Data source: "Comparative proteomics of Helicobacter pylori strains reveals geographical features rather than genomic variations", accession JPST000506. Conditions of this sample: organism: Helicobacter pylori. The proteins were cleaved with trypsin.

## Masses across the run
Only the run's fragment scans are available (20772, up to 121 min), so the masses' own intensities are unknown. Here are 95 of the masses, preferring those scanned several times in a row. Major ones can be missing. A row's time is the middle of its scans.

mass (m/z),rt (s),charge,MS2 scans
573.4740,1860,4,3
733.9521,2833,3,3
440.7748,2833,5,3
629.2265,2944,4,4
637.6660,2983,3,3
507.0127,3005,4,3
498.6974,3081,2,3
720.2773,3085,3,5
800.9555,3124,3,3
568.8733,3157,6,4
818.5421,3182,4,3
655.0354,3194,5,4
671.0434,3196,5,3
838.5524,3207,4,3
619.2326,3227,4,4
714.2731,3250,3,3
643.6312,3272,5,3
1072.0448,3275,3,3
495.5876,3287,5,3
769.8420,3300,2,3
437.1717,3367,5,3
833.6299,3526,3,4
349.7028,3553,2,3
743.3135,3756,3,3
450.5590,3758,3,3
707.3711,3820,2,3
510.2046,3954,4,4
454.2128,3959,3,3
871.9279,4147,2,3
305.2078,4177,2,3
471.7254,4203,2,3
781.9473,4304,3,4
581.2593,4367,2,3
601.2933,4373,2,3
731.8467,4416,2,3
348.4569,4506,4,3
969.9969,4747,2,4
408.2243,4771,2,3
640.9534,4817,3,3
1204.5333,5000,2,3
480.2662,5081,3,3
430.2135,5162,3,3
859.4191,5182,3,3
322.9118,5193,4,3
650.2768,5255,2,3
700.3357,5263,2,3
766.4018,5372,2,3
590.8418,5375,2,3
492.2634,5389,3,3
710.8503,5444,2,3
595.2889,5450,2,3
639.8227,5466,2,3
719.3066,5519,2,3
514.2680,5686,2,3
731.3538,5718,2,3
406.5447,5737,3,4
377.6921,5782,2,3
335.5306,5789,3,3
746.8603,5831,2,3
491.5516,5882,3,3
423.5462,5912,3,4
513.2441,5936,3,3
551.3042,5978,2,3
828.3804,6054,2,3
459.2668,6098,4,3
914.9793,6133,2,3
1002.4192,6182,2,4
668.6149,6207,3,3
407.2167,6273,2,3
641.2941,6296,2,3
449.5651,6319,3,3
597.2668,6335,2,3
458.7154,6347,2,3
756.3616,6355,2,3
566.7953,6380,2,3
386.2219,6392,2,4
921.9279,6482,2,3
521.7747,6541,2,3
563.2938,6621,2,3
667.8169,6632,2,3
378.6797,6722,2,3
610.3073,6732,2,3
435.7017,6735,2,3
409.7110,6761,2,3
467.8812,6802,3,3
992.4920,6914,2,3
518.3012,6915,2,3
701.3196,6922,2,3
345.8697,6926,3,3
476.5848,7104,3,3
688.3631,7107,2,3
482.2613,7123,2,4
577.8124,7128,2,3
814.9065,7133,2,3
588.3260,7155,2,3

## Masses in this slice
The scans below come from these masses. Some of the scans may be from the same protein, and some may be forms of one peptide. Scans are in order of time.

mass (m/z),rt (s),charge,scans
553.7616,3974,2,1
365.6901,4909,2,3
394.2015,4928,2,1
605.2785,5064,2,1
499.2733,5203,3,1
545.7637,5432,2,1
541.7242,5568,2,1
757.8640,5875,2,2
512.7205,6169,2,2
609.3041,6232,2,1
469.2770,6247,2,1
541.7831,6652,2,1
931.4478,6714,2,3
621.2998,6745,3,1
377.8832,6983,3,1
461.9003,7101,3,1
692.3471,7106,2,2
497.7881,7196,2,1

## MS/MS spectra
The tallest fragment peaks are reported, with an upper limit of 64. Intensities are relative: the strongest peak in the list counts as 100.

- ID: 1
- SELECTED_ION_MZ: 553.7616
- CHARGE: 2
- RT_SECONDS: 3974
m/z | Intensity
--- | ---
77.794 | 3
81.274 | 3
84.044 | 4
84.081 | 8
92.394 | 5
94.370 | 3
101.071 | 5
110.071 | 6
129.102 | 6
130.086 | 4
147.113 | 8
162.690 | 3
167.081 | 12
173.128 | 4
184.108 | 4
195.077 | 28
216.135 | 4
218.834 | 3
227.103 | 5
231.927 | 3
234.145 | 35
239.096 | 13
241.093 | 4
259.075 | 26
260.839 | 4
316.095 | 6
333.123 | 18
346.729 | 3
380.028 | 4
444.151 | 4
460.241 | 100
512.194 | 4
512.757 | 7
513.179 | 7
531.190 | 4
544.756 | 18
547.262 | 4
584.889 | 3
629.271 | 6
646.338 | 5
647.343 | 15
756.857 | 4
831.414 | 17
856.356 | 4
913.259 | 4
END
Sequence: QM[+15.9949]GQSVPESK (99%)
Marked peaks:
* 84.04 = E-H2O immonium
* 84.08 = K-NH3 immonium
* 101.07 = a1
* 129.10 = y1-H2O
* 130.09 = y1-NH3
* 147.11 = y1
* 216.14 = y2-H2O
* 227.10 = internal PE
* 234.15 = y2
* 259.08 = b2-NH3
* 316.10 = b3-NH3
* 333.12 = b3
* 444.15 = b4-NH3
* 460.24 = y4
* 531.19 = b5-NH3
* 544.76 = parent-H2O(2+)
* 629.27 = b6-H2O
* 646.34 = y6
* 831.41 = y8
* 856.36 = b8-NH3

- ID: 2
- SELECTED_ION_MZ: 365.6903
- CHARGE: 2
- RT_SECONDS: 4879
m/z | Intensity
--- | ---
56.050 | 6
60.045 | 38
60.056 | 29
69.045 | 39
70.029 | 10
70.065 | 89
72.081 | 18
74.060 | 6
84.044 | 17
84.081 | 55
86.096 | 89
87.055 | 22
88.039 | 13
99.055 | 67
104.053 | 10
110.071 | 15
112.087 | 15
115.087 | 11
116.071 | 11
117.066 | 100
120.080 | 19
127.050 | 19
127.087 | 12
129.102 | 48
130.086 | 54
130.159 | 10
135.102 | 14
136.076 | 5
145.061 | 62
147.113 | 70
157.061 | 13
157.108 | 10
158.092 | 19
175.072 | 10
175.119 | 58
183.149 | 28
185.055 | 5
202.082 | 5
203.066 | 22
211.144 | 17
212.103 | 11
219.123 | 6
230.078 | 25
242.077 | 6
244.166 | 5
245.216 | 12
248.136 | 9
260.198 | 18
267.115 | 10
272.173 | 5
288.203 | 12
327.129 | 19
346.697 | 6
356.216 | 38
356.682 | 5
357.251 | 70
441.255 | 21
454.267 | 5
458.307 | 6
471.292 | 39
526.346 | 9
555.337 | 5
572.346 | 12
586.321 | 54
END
Sequence: GSDNPLK (95%)
Marked peaks:
* 60.05 = S immonium
* 70.07 = P immonium
* 84.08 = K-NH3 immonium
* 86.10 = L/I immonium
* 87.06 = N immonium
* 88.04 = D immonium
* 117.07 = a2
* 127.05 = b2-H2O
* 129.10 = y1-H2O
* 130.09 = y1-NH3
* 145.06 = b2
* 147.11 = y1
* 175.07 = internal SD-CO
* 183.15 = internal PL-CO
* 185.06 = internal SD-H2O
* 202.08 = internal DN-CO
* 203.07 = internal SD
* 211.14 = internal PL
* 212.10 = internal NP
* 230.08 = internal DN
* 242.08 = b3-H2O
* 260.20 = y2
* 327.13 = internal DNP
* 356.68 = parent-H2O(2+)
* 357.25 = y3
* 454.27 = y4-NH3
* 471.29 = y4
* 586.32 = y5

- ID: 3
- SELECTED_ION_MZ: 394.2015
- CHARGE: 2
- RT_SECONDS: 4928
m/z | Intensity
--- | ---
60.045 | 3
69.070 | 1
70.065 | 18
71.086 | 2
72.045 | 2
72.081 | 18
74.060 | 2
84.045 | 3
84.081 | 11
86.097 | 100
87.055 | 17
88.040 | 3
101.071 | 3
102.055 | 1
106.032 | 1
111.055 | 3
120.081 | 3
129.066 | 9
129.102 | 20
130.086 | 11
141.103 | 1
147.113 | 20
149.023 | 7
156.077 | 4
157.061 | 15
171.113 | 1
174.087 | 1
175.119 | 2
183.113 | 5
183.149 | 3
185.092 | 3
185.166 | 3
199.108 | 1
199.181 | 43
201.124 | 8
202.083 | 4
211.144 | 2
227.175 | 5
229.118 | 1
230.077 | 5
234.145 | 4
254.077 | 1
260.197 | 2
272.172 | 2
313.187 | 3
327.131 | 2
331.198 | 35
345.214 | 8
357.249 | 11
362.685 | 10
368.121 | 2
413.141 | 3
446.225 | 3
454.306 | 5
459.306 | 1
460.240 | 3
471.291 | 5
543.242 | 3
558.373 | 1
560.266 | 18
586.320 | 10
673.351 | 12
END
Relative to scan 2, this peptide measures about 57.02 Da heavier. Recurring here: that scan's y1, y2, y3, y4 and y5. Moved by the same mass: that scan's b2 to 202.08.
Sequence: [+57.0215]-GSDNPLK (85%)
Marked peaks:
* 60.05 = S immonium
* 70.07 = P immonium
* 84.08 = K-NH3 immonium
* 86.10 = L/I immonium
* 87.06 = a1
* 88.04 = D immonium
* 129.10 = y1-H2O
* 130.09 = y1-NH3
* 147.11 = y1
* 174.09 = a2
* 183.15 = internal PL-CO
* 202.08 = b2
* 211.14 = internal PL
* 230.08 = internal DN
* 260.20 = y2
* 327.13 = internal DNP
* 357.25 = y3
* 413.14 = b4-H2O
* 471.29 = y4
* 586.32 = y5
* 673.35 = y6

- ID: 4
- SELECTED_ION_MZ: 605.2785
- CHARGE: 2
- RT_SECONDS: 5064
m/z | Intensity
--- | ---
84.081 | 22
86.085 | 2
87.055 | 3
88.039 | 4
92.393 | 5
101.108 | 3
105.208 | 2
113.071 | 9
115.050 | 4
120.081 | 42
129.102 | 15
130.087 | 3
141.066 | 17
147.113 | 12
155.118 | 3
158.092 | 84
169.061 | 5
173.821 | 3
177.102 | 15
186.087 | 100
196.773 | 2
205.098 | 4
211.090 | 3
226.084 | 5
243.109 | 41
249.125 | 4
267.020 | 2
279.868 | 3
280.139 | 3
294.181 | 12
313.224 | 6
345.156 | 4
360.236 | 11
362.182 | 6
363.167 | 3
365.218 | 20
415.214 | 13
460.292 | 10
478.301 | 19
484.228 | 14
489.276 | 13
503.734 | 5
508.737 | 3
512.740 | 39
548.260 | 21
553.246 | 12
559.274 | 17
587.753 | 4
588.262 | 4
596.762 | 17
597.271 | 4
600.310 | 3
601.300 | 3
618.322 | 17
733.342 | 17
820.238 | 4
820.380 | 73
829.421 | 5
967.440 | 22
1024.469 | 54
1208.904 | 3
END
Sequence: NAGFSDEERGK (99%)
Marked peaks:
* 84.08 = K-NH3 immonium
* 87.06 = a1
* 88.04 = D immonium
* 101.11 = K immonium
* 120.08 = F immonium
* 129.10 = y1-H2O
* 130.09 = y1-NH3
* 147.11 = y1
* 158.09 = a2
* 169.06 = b2-NH3
* 177.10 = internal GF-CO
* 186.09 = b2
* 205.10 = internal GF
* 226.08 = b3-NH3
* 243.11 = b3
* 360.24 = y3
* 363.17 = internal AGFS
* 484.23 = y8(2+)
* 489.28 = y4
* 503.73 = y9-H2O(2+)
* 512.74 = y9(2+)
* 548.26 = y10(2+)
* 596.76 = parent-NH3(2+)
* 600.31 = y5-H2O
* 601.30 = y5-NH3
* 618.32 = y5
* 733.34 = y6
* 820.38 = y7
* 967.44 = y8
* 1024.47 = y9

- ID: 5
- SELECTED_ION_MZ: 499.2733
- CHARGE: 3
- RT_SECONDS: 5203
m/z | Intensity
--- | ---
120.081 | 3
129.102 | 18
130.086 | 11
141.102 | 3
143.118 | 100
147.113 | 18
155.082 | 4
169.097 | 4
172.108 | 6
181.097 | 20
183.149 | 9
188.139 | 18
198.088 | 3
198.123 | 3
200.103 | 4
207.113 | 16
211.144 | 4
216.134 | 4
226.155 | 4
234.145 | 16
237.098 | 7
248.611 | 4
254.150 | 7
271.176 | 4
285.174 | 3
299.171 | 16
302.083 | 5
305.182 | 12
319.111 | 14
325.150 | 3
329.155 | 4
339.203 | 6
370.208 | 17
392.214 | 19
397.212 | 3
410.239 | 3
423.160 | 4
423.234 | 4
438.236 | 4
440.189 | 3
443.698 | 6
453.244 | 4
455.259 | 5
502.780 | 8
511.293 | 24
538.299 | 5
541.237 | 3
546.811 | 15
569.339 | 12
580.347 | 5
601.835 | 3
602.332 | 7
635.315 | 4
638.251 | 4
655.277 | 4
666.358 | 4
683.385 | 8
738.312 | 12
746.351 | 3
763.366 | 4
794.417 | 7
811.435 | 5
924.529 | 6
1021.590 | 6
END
Sequence: no confident match

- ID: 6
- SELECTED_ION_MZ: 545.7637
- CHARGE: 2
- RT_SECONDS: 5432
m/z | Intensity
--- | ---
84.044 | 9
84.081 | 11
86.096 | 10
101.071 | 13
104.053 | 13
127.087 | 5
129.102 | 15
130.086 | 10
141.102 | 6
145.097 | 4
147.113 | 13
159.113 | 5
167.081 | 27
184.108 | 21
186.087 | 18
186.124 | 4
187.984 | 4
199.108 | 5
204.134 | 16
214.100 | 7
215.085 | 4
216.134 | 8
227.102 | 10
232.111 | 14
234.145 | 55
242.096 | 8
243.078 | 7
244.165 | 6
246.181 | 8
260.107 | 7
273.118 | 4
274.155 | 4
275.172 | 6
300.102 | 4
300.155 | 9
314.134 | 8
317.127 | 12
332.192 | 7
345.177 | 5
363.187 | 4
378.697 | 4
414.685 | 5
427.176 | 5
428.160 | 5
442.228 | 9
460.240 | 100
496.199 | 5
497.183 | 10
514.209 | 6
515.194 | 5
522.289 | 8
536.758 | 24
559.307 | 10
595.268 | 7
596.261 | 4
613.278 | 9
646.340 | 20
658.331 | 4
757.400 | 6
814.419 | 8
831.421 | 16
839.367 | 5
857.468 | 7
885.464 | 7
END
Compared with scan 1, the neutral mass is about 16.00 Da lighter. Recurring here: scan 1's y1, y2, y4, y6 and y8. Moved by the same mass: that scan's b3 to 317.13.
Sequence: QMGQSVPESK (99%)
Marked peaks:
* 84.04 = E-H2O immonium
* 84.08 = K-NH3 immonium
* 101.07 = a1
* 104.05 = M immonium
* 129.10 = y1-H2O
* 130.09 = y1-NH3
* 147.11 = y1
* 186.09 = internal GQ
* 199.11 = internal PE-CO
* 216.13 = y2-H2O
* 227.10 = internal PE
* 232.11 = a2
* 234.15 = y2
* 242.10 = b2-H2O
* 243.08 = b2-NH3
* 260.11 = b2
* 273.12 = internal GQS
* 300.10 = b3-NH3
* 314.13 = internal PES
* 317.13 = b3
* 345.18 = y3-H2O
* 363.19 = y3
* 378.70 = y7-H2O(2+)
* 427.18 = b4-H2O
* 428.16 = b4-NH3
* 442.23 = y4-H2O
* 460.24 = y4
* 514.21 = b5-H2O
* 515.19 = b5-NH3
* 536.76 = parent-H2O(2+)
* 559.31 = y5
* 613.28 = b6-H2O
* 646.34 = y6
* 831.42 = y8
* 839.37 = b8-H2O

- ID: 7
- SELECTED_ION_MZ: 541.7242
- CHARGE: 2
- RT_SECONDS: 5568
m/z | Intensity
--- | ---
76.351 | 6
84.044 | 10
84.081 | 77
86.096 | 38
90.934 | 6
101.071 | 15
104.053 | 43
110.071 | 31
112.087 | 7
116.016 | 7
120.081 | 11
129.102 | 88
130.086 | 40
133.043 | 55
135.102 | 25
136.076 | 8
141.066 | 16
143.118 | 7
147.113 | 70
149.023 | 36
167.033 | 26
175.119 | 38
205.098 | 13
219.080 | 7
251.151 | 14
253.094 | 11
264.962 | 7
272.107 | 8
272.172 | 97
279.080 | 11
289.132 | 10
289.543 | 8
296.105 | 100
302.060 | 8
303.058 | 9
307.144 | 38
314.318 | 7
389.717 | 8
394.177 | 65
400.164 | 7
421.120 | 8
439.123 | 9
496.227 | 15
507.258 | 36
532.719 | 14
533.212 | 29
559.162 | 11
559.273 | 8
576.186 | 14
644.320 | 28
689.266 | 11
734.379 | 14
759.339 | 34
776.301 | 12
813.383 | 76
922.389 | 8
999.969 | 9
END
Sequence: C[+57.0215]YDHLSC[+57.0215]K (99%)
Marked peaks:
* 84.08 = K-NH3 immonium
* 86.10 = L/I immonium
* 110.07 = H immonium
* 129.10 = y1-H2O
* 130.09 = y1-NH3
* 133.04 = a1
* 136.08 = Y immonium
* 147.11 = y1
* 251.15 = internal HL
* 253.09 = internal DH
* 289.13 = y2-H2O
* 296.11 = a2
* 307.14 = y2
* 394.18 = y3
* 421.12 = b3-H2O
* 439.12 = b3
* 507.26 = y4
* 532.72 = parent-H2O(2+)
* 533.21 = parent-NH3(2+)
* 576.19 = b4
* 644.32 = y5
* 689.27 = b5
* 759.34 = y6
* 776.30 = b6

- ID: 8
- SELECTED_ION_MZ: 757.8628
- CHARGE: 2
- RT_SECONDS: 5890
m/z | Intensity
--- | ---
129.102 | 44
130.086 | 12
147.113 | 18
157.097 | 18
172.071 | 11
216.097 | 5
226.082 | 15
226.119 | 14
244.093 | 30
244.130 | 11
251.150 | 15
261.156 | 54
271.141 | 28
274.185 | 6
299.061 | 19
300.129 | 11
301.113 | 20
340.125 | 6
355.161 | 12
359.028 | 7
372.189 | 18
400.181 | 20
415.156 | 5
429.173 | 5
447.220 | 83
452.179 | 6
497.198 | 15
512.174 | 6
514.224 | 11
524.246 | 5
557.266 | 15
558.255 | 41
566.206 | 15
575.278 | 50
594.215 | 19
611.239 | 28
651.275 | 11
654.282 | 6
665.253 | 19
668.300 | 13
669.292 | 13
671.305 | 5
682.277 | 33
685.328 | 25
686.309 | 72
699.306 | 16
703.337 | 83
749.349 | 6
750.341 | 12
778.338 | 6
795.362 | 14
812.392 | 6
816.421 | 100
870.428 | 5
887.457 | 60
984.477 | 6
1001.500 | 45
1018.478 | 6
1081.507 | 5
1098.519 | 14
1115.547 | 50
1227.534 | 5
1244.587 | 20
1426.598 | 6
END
Sequence: VGNENNAIQQGENK (99%)
Marked peaks:
* 129.10 = a2
* 130.09 = y1-NH3
* 147.11 = y1
* 157.10 = b2
* 172.07 = internal GN
* 216.10 = internal NE-CO
* 226.08 = internal NE-H2O
* 244.09 = internal NE
* 244.13 = y2-NH3
* 261.16 = y2
* 271.14 = b3
* 300.13 = internal NNA
* 301.11 = internal GNE
* 372.19 = y3-H2O
* 400.18 = b4
* 415.16 = internal GNEN
* 429.17 = internal ENNA
* 447.22 = y4
* 497.20 = b5-NH3
* 514.22 = b5
* 557.27 = y5-H2O
* 558.26 = y5-NH3
* 575.28 = y5
* 611.24 = b6-NH3
* 671.31 = y12-NH3(2+)
* 682.28 = b7-NH3
* 685.33 = y6-H2O
* 686.31 = y6-NH3
* 699.31 = b7
* 703.34 = y6
* 749.35 = parent-NH3(2+)
* 795.36 = b8-NH3
* 812.39 = b8
* 816.42 = y7
* 870.43 = y8-NH3
* 887.46 = y8
* 984.48 = y9-NH3
* 1001.50 = y9
* 1098.52 = y10-NH3
* 1115.55 = y10
* 1244.59 = y11

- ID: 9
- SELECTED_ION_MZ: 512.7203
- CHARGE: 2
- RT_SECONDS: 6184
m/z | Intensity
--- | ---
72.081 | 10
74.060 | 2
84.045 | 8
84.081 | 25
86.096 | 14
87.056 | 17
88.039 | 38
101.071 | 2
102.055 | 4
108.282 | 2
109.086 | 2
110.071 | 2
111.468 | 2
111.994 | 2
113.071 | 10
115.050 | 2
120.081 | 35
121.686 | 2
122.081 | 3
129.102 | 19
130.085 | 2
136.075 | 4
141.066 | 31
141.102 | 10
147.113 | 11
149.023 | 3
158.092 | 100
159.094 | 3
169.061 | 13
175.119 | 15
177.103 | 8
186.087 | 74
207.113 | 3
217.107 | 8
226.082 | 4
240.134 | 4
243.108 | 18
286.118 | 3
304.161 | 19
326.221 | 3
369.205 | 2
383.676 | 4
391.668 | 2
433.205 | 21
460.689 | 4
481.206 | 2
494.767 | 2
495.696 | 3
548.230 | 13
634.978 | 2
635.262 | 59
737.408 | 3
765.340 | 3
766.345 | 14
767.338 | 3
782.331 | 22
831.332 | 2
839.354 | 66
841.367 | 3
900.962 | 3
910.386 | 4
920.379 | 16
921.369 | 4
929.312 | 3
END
Compared with scan 4, this peptide measures about 185.12 Da lighter. Recurring here: that scan's b2 and b3. Shifted by that mass: scan 4's y3 to 175.12 (y1 here), y4 to 304.16 (y2 here), y5 to 433.21 (y3 here), y6 to 548.23 (y4 here), y7 to 635.26 (y5 here).
Sequence: NAGFSDEER (99%)
Marked peaks:
* 84.05 = E-H2O immonium
* 87.06 = a1
* 88.04 = D immonium
* 102.06 = E immonium
* 120.08 = F immonium
* 158.09 = a2
* 159.09 = a2 13C
* 169.06 = b2-NH3
* 175.12 = y1
* 186.09 = b2
* 226.08 = b3-NH3
* 243.11 = b3
* 304.16 = y2
* 391.67 = y6(2+)
* 433.21 = y3
* 548.23 = y4
* 635.26 = y5
* 782.33 = y6
* 839.35 = y7
* 910.39 = y8

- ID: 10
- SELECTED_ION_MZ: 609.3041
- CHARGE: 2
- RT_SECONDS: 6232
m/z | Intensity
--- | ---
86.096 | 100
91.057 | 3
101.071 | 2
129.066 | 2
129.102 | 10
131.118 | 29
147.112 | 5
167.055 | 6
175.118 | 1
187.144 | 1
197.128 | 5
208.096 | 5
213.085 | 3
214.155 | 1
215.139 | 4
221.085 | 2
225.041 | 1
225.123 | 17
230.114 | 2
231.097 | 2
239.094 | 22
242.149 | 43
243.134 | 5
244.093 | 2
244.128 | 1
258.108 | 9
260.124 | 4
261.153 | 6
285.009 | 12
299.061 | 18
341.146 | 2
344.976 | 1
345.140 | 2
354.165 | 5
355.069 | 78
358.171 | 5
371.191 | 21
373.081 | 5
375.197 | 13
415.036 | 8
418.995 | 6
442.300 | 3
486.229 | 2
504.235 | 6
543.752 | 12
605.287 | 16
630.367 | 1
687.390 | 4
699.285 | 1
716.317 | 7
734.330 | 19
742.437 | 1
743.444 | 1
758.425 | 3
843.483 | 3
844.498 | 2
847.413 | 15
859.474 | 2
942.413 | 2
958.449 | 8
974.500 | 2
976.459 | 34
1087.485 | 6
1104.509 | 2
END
Sequence: IQEIETENNK (99%)
Marked peaks:
* 86.10 = L/I immonium
* 101.07 = Q immonium
* 129.10 = y1-H2O
* 147.11 = y1
* 213.09 = internal ET-H2O
* 214.16 = a2
* 215.14 = internal EI-CO
* 225.12 = b2-NH3
* 230.11 = internal QE-CO
* 231.10 = internal ET
* 242.15 = b2
* 243.13 = internal EI
* 244.09 = internal EN
* 244.13 = y2-NH3
* 258.11 = internal QE
* 261.15 = y2
* 345.14 = internal TEN
* 354.17 = b3-NH3
* 358.17 = y3-NH3
* 371.19 = b3
* 375.20 = y3
* 486.23 = y4-H2O
* 504.24 = y4
* 543.75 = y9-H2O(2+)
* 605.29 = y5
* 716.32 = y6-H2O
* 734.33 = y6
* 847.41 = y7
* 958.45 = y8-H2O
* 976.46 = y8
* 1087.49 = y9-NH3
* 1104.51 = y9

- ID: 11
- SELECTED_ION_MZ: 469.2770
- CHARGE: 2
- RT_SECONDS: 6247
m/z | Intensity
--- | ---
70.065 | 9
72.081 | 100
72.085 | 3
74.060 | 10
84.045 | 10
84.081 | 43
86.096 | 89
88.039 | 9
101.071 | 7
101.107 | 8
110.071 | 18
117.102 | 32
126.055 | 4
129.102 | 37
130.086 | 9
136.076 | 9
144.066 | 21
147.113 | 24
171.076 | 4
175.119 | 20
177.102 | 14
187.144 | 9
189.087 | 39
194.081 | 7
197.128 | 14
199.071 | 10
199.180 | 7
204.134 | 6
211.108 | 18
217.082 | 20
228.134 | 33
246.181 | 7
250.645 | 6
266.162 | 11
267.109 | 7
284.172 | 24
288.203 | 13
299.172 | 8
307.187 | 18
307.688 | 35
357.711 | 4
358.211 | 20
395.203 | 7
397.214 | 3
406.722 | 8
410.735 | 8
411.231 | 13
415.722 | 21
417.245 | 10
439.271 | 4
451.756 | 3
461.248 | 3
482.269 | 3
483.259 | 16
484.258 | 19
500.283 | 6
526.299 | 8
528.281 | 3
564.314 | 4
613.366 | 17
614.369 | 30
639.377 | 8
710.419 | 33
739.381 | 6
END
Sequence: VQALLEHK (95%)
Marked peaks:
* 72.08 = V immonium
* 84.05 = E-H2O immonium
* 84.08 = K-NH3 immonium
* 86.10 = L/I immonium
* 101.07 = Q immonium
* 101.11 = K immonium
* 110.07 = H immonium
* 129.10 = y1-H2O
* 130.09 = y1-NH3
* 147.11 = y1
* 211.11 = b2-NH3
* 228.13 = b2
* 266.16 = y2-H2O
* 284.17 = y2
* 299.17 = b3
* 395.20 = y3-H2O
* 410.74 = y7-H2O(2+)
* 411.23 = y7-NH3(2+)
* 526.30 = y4
* 639.38 = y5
* 710.42 = y6

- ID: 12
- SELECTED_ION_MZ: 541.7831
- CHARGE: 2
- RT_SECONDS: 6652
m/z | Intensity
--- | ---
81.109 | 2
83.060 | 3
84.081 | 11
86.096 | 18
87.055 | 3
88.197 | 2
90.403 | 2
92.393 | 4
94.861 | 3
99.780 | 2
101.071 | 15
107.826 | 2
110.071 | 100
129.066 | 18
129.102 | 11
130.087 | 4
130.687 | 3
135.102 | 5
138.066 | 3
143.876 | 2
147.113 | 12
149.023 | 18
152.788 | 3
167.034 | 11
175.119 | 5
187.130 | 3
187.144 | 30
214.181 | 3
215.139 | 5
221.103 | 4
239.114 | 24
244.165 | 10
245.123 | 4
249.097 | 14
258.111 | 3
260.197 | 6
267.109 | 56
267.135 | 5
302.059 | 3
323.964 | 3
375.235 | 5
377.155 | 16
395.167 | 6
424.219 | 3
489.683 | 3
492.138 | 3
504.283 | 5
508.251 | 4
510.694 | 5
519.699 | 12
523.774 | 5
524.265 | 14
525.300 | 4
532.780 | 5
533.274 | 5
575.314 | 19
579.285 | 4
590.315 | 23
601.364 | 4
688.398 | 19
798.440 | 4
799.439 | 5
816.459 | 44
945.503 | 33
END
Sequence: HEQIAEISR (99%)
Marked peaks:
* 86.10 = L/I immonium
* 101.07 = Q immonium
* 110.07 = H immonium
* 175.12 = y1
* 239.11 = a2
* 245.12 = y2-NH3
* 249.10 = b2-H2O
* 258.11 = internal EQ
* 267.11 = b2
* 375.24 = y3
* 377.16 = b3-H2O
* 395.17 = b3
* 508.25 = b4
* 532.78 = parent-H2O(2+)
* 533.27 = parent-NH3(2+)
* 575.31 = y5
* 579.29 = b5
* 688.40 = y6
* 798.44 = y7-H2O
* 816.46 = y7
* 945.50 = y8

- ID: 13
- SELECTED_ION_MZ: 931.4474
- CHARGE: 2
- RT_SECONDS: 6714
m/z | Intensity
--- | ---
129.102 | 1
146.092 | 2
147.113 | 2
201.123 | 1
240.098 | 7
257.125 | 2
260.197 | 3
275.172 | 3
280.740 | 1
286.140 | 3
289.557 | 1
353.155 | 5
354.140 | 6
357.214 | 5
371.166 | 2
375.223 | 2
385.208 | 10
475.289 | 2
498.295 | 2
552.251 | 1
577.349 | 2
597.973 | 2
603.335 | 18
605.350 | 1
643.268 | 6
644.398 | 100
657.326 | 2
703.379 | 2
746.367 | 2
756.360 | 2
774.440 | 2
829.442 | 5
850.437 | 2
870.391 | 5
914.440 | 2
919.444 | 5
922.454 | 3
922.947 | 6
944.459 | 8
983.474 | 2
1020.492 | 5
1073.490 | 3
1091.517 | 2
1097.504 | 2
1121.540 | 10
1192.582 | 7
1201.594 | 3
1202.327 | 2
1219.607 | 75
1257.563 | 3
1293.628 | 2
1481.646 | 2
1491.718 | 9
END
Sequence: QQNPTTATTSENNSLQK (99%)
Marked peaks:
* 129.10 = y1-H2O
* 147.11 = y1
* 240.10 = b2-NH3
* 257.13 = b2
* 275.17 = y2
* 353.16 = b3-H2O
* 354.14 = b3-NH3
* 371.17 = b3
* 475.29 = y4
* 552.25 = b5-NH3
* 703.38 = y6
* 746.37 = y14(2+)
* 919.44 = y8
* 922.45 = parent-H2O(2+)
* 922.95 = parent-NH3(2+)
* 1020.49 = y9
* 1121.54 = y10
* 1192.58 = y11
* 1293.63 = y12
* 1491.72 = y14

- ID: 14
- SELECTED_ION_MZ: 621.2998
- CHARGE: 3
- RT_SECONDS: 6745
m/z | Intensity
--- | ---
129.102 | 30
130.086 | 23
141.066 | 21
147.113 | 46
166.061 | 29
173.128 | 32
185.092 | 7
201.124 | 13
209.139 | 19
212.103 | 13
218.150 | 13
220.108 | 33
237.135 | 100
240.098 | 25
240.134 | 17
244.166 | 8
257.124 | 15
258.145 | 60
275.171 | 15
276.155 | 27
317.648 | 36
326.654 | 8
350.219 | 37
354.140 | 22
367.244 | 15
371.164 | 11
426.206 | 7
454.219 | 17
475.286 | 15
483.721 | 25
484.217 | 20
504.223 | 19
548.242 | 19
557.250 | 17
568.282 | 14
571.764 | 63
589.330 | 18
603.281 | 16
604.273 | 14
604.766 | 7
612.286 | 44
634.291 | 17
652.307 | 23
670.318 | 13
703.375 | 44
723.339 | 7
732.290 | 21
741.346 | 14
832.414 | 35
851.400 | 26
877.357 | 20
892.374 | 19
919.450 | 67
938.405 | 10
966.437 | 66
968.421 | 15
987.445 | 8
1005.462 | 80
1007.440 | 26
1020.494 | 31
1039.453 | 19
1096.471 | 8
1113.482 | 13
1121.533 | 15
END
Same neutral mass as scan 13, at another charge. Shared peaks include that scan's b3, y1, y2, y4, y6, y8, y9 and y10.
Sequence: QQNPTTATTSENNSLQK (99%)
Marked peaks:
* 129.10 = y1-H2O
* 130.09 = y1-NH3
* 147.11 = y1
* 240.10 = b2-NH3
* 257.12 = b2
* 258.15 = y2-NH3
* 275.17 = y2
* 354.14 = b3-NH3
* 371.16 = b3
* 475.29 = y4
* 589.33 = y5
* 652.31 = b6-H2O
* 670.32 = b6
* 703.38 = y6
* 723.34 = b7-H2O
* 741.35 = b7
* 832.41 = y7
* 919.45 = y8
* 1020.49 = y9
* 1121.53 = y10

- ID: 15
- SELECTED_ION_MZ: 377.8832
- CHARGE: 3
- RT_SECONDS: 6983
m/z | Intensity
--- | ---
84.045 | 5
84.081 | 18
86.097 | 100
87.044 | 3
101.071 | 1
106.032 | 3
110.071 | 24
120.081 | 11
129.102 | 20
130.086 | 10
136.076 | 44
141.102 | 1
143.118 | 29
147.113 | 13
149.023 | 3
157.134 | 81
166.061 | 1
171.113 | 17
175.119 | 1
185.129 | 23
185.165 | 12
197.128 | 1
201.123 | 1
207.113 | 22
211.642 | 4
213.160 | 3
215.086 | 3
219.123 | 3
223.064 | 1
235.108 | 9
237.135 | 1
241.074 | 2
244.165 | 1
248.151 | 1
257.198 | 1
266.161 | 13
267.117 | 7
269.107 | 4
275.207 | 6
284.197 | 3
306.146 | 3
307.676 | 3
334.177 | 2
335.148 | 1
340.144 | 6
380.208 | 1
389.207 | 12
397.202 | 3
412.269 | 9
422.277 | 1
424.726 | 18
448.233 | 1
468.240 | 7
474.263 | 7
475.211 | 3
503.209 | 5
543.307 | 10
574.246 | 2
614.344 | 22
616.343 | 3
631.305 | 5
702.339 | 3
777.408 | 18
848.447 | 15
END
Sequence: ALVAYAMHKK (99%)
Marked peaks:
* 84.08 = K-NH3 immonium
* 86.10 = L/I immonium
* 110.07 = H immonium
* 129.10 = y1-H2O
* 130.09 = y1-NH3
* 136.08 = Y immonium
* 143.12 = internal VA-CO
* 147.11 = y1
* 157.13 = a2
* 171.11 = internal VA
* 185.13 = b2
* 185.17 = internal LV-CO
* 207.11 = internal AY-CO
* 213.16 = internal LV
* 235.11 = internal AY
* 257.20 = y2-H2O
* 266.16 = internal HK
* 269.11 = internal MH
* 275.21 = y2
* 284.20 = b3
* 306.15 = internal AYA
* 307.68 = y5(2+)
* 334.18 = internal VAY
* 340.14 = internal AMH
* 389.21 = y6(2+)
* 397.20 = internal MHK
* 412.27 = y3
* 424.73 = y7(2+)
* 468.24 = internal AMHK
* 474.26 = y8(2+)
* 503.21 = internal YAMH
* 543.31 = y4
* 614.34 = y5
* 777.41 = y6
* 848.45 = y7

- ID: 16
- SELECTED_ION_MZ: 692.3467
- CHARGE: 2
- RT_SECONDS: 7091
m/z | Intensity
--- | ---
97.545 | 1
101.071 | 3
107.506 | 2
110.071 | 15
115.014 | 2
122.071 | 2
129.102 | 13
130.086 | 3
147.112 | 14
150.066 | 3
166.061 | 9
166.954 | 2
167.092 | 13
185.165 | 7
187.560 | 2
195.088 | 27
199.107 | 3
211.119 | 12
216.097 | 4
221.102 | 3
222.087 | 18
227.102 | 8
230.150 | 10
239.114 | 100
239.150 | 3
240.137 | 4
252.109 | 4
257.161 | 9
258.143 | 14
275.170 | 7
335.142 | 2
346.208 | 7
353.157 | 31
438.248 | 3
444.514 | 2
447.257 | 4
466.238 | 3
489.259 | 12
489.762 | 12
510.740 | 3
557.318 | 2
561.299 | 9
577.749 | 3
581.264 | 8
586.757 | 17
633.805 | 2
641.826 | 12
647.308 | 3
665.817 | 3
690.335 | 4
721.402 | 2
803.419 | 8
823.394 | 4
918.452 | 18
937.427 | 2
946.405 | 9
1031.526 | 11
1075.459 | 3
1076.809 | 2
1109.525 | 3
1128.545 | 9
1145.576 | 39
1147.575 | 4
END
Sequence: THNIDLENTAQK (99%)
Marked peaks:
* 101.07 = Q immonium
* 110.07 = H immonium
* 129.10 = y1-H2O
* 130.09 = y1-NH3
* 147.11 = y1
* 211.12 = a2
* 216.10 = internal NT
* 221.10 = b2-H2O
* 239.11 = b2
* 252.11 = internal HN
* 257.16 = y2-H2O
* 258.14 = y2-NH3
* 275.17 = y2
* 335.14 = b3-H2O
* 346.21 = y3
* 353.16 = b3
* 438.25 = a4
* 447.26 = y4
* 466.24 = b4
* 510.74 = b9-H2O(2+)
* 561.30 = y5
* 581.26 = b5
* 641.83 = y11(2+)
* 690.34 = y6
* 803.42 = y7
* 823.39 = b7
* 918.45 = y8
* 937.43 = b8
* 1031.53 = y9
* 1109.53 = b10
* 1128.55 = y10-NH3
* 1145.58 = y10

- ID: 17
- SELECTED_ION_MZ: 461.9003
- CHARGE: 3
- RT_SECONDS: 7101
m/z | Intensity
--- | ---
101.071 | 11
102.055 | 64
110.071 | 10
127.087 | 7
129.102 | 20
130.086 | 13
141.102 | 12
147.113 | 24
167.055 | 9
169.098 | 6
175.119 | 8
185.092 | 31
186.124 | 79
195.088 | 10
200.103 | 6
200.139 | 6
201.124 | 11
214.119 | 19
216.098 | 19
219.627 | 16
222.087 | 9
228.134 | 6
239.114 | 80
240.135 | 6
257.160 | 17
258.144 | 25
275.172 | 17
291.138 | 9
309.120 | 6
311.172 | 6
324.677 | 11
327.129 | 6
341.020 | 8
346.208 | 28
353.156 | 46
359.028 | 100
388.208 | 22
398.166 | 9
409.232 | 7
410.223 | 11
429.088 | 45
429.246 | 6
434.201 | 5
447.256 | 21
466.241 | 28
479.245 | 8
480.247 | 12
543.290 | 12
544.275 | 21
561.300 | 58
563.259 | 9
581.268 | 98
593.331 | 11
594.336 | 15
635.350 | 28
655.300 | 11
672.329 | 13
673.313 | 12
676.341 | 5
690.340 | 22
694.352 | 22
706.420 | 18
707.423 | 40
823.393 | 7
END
The same neutral mass as scan 16, in a different charge state and at about the same time. Recurring here: scan 16's b5, b7, y1, y2, y3, y4, y5 and y6.
Sequence: THNIDLENTAQK (99%)
Marked peaks:
* 101.07 = Q immonium
* 102.06 = E immonium
* 110.07 = H immonium
* 129.10 = y1-H2O
* 130.09 = y1-NH3
* 147.11 = y1
* 200.10 = internal AQ
* 200.14 = internal NI-CO
* 216.10 = internal NT
* 228.13 = internal NI
* 239.11 = b2
* 257.16 = y2-H2O
* 258.14 = y2-NH3
* 275.17 = y2
* 291.14 = b5(2+)
* 346.21 = y3
* 353.16 = b3
* 429.25 = y4-H2O
* 447.26 = y4
* 466.24 = b4
* 543.29 = y5-H2O
* 544.28 = y5-NH3
* 561.30 = y5
* 563.26 = b5-H2O
* 581.27 = b5
* 672.33 = y6-H2O
* 673.31 = y6-NH3
* 676.34 = b6-H2O
* 690.34 = y6
* 694.35 = b6
* 823.39 = b7

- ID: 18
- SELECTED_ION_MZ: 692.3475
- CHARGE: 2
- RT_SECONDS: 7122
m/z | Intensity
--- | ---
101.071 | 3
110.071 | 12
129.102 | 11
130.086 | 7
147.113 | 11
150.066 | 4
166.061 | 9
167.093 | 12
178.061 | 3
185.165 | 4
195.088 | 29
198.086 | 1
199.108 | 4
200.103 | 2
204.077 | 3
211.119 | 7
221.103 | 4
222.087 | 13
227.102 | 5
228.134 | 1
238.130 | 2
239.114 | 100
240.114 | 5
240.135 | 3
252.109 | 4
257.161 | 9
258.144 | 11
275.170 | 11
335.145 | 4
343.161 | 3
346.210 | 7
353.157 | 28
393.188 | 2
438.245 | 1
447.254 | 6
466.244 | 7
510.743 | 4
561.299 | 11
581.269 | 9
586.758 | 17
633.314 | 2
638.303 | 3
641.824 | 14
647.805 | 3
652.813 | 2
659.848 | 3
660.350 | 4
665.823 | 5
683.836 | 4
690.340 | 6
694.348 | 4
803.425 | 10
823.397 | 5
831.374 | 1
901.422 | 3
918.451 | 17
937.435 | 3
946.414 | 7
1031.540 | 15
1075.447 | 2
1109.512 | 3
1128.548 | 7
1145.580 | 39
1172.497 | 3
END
The same neutral mass as scan 17, in a different charge state and at about the same time. The peaks in common include that scan's b6, b7, y1, y2, y3, y4, y5 and y6.
Sequence: THNIDLENTAQK (99%)
Marked peaks:
* 101.07 = Q immonium
* 110.07 = H immonium
* 129.10 = y1-H2O
* 130.09 = y1-NH3
* 147.11 = y1
* 200.10 = internal AQ
* 211.12 = a2
* 221.10 = b2-H2O
* 228.13 = internal NI
* 239.11 = b2
* 252.11 = internal HN
* 257.16 = y2-H2O
* 258.14 = y2-NH3
* 275.17 = y2
* 335.15 = b3-H2O
* 343.16 = internal NID
* 346.21 = y3
* 353.16 = b3
* 438.25 = a4
* 447.25 = y4
* 466.24 = b4
* 510.74 = b9-H2O(2+)
* 561.30 = y5
* 581.27 = b5
* 633.31 = y11-NH3(2+)
* 641.82 = y11(2+)
* 683.84 = parent-NH3(2+)
* 690.34 = y6
* 694.35 = b6
* 803.43 = y7
* 823.40 = b7
* 901.42 = y8-NH3
* 918.45 = y8
* 937.44 = b8
* 1031.54 = y9
* 1109.51 = b10
* 1128.55 = y10-NH3
* 1145.58 = y10

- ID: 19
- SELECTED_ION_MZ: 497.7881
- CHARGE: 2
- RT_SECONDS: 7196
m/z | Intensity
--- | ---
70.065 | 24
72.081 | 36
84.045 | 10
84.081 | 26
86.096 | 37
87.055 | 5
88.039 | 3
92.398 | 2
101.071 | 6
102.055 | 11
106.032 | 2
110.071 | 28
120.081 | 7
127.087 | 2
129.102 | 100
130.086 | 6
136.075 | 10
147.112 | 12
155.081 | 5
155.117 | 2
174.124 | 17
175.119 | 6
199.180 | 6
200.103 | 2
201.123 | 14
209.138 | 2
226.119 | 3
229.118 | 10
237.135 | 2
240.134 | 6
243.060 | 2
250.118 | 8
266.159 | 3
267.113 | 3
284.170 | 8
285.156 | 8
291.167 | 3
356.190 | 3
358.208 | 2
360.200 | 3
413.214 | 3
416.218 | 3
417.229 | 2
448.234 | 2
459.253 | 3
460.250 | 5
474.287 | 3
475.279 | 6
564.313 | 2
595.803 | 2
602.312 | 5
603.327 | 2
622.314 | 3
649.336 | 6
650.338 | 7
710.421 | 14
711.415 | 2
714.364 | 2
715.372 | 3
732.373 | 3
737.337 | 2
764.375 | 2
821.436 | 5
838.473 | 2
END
Compared with scan 11, the neutral mass is about 57.02 Da heavier. Shared peaks include scan 11's y1, y2 and y6. Shifted by that mass: that scan's b2 to 285.16, b3 to 356.19.
Sequence: [+57.0215]-VQALLEHK (90%)
Marked peaks:
* 72.08 = V immonium
* 84.05 = E-H2O immonium
* 84.08 = K-NH3 immonium
* 86.10 = L/I immonium
* 101.07 = Q immonium
* 102.06 = E immonium
* 110.07 = H immonium
* 129.10 = a1
* 130.09 = y1-NH3
* 147.11 = y1
* 200.10 = internal QA
* 266.16 = y2-H2O
* 284.17 = y2
* 285.16 = b2
* 356.19 = b3
* 413.21 = y3
* 416.22 = b7-NH3(2+)
* 710.42 = y6
* 711.42 = b6
* 821.44 = y7-NH3
* 838.47 = y7

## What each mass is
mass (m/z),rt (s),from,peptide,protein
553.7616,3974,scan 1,QM[+15.9949]GQSVPESK,htpG
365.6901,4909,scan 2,GSDNPLK,rplK
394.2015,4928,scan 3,[+57.0215]-GSDNPLK,rplK
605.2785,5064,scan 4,NAGFSDEERGK,xth
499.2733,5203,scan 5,unknown,-
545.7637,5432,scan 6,QMGQSVPESK,htpG
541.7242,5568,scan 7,C[+57.0215]YDHLSC[+57.0215]K,a variant or close relative of dnaB
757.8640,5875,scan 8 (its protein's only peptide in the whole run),VGNENNAIQQGENK,Plasmid stabilization protein (A0ABD7CD56) (rests on one peptide)
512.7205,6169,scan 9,NAGFSDEER,xth
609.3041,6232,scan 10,IQEIETENNK,cagN
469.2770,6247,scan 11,VQALLEHK,alaS
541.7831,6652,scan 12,HEQIAEISR,dnaB
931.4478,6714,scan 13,QQNPTTATTSENNSLQK,a variant or close relative of Outer membrane protein (A0A1Q9JC72)
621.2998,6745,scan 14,QQNPTTATTSENNSLQK,a variant or close relative of Outer membrane protein (A0A1Q9JC72)
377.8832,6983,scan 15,ALVAYAMHKK,rplC
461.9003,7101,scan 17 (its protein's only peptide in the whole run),THNIDLENTAQK,tal (rests on one peptide)
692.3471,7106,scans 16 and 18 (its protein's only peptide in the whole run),THNIDLENTAQK,tal (rests on one peptide)
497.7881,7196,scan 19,[+57.0215]-VQALLEHK,alaS

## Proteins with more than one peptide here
- Scans 4 and 9: 2 peptides of Exodeoxyribonuclease III (xth, A0AB74KKX4). These scans cover residues 163-173 of its 266 residues.
- Scans 7 and 12: 2 peptides of Replicative DNA helicase DnaB (dnaB, O25916) or of its close relatives.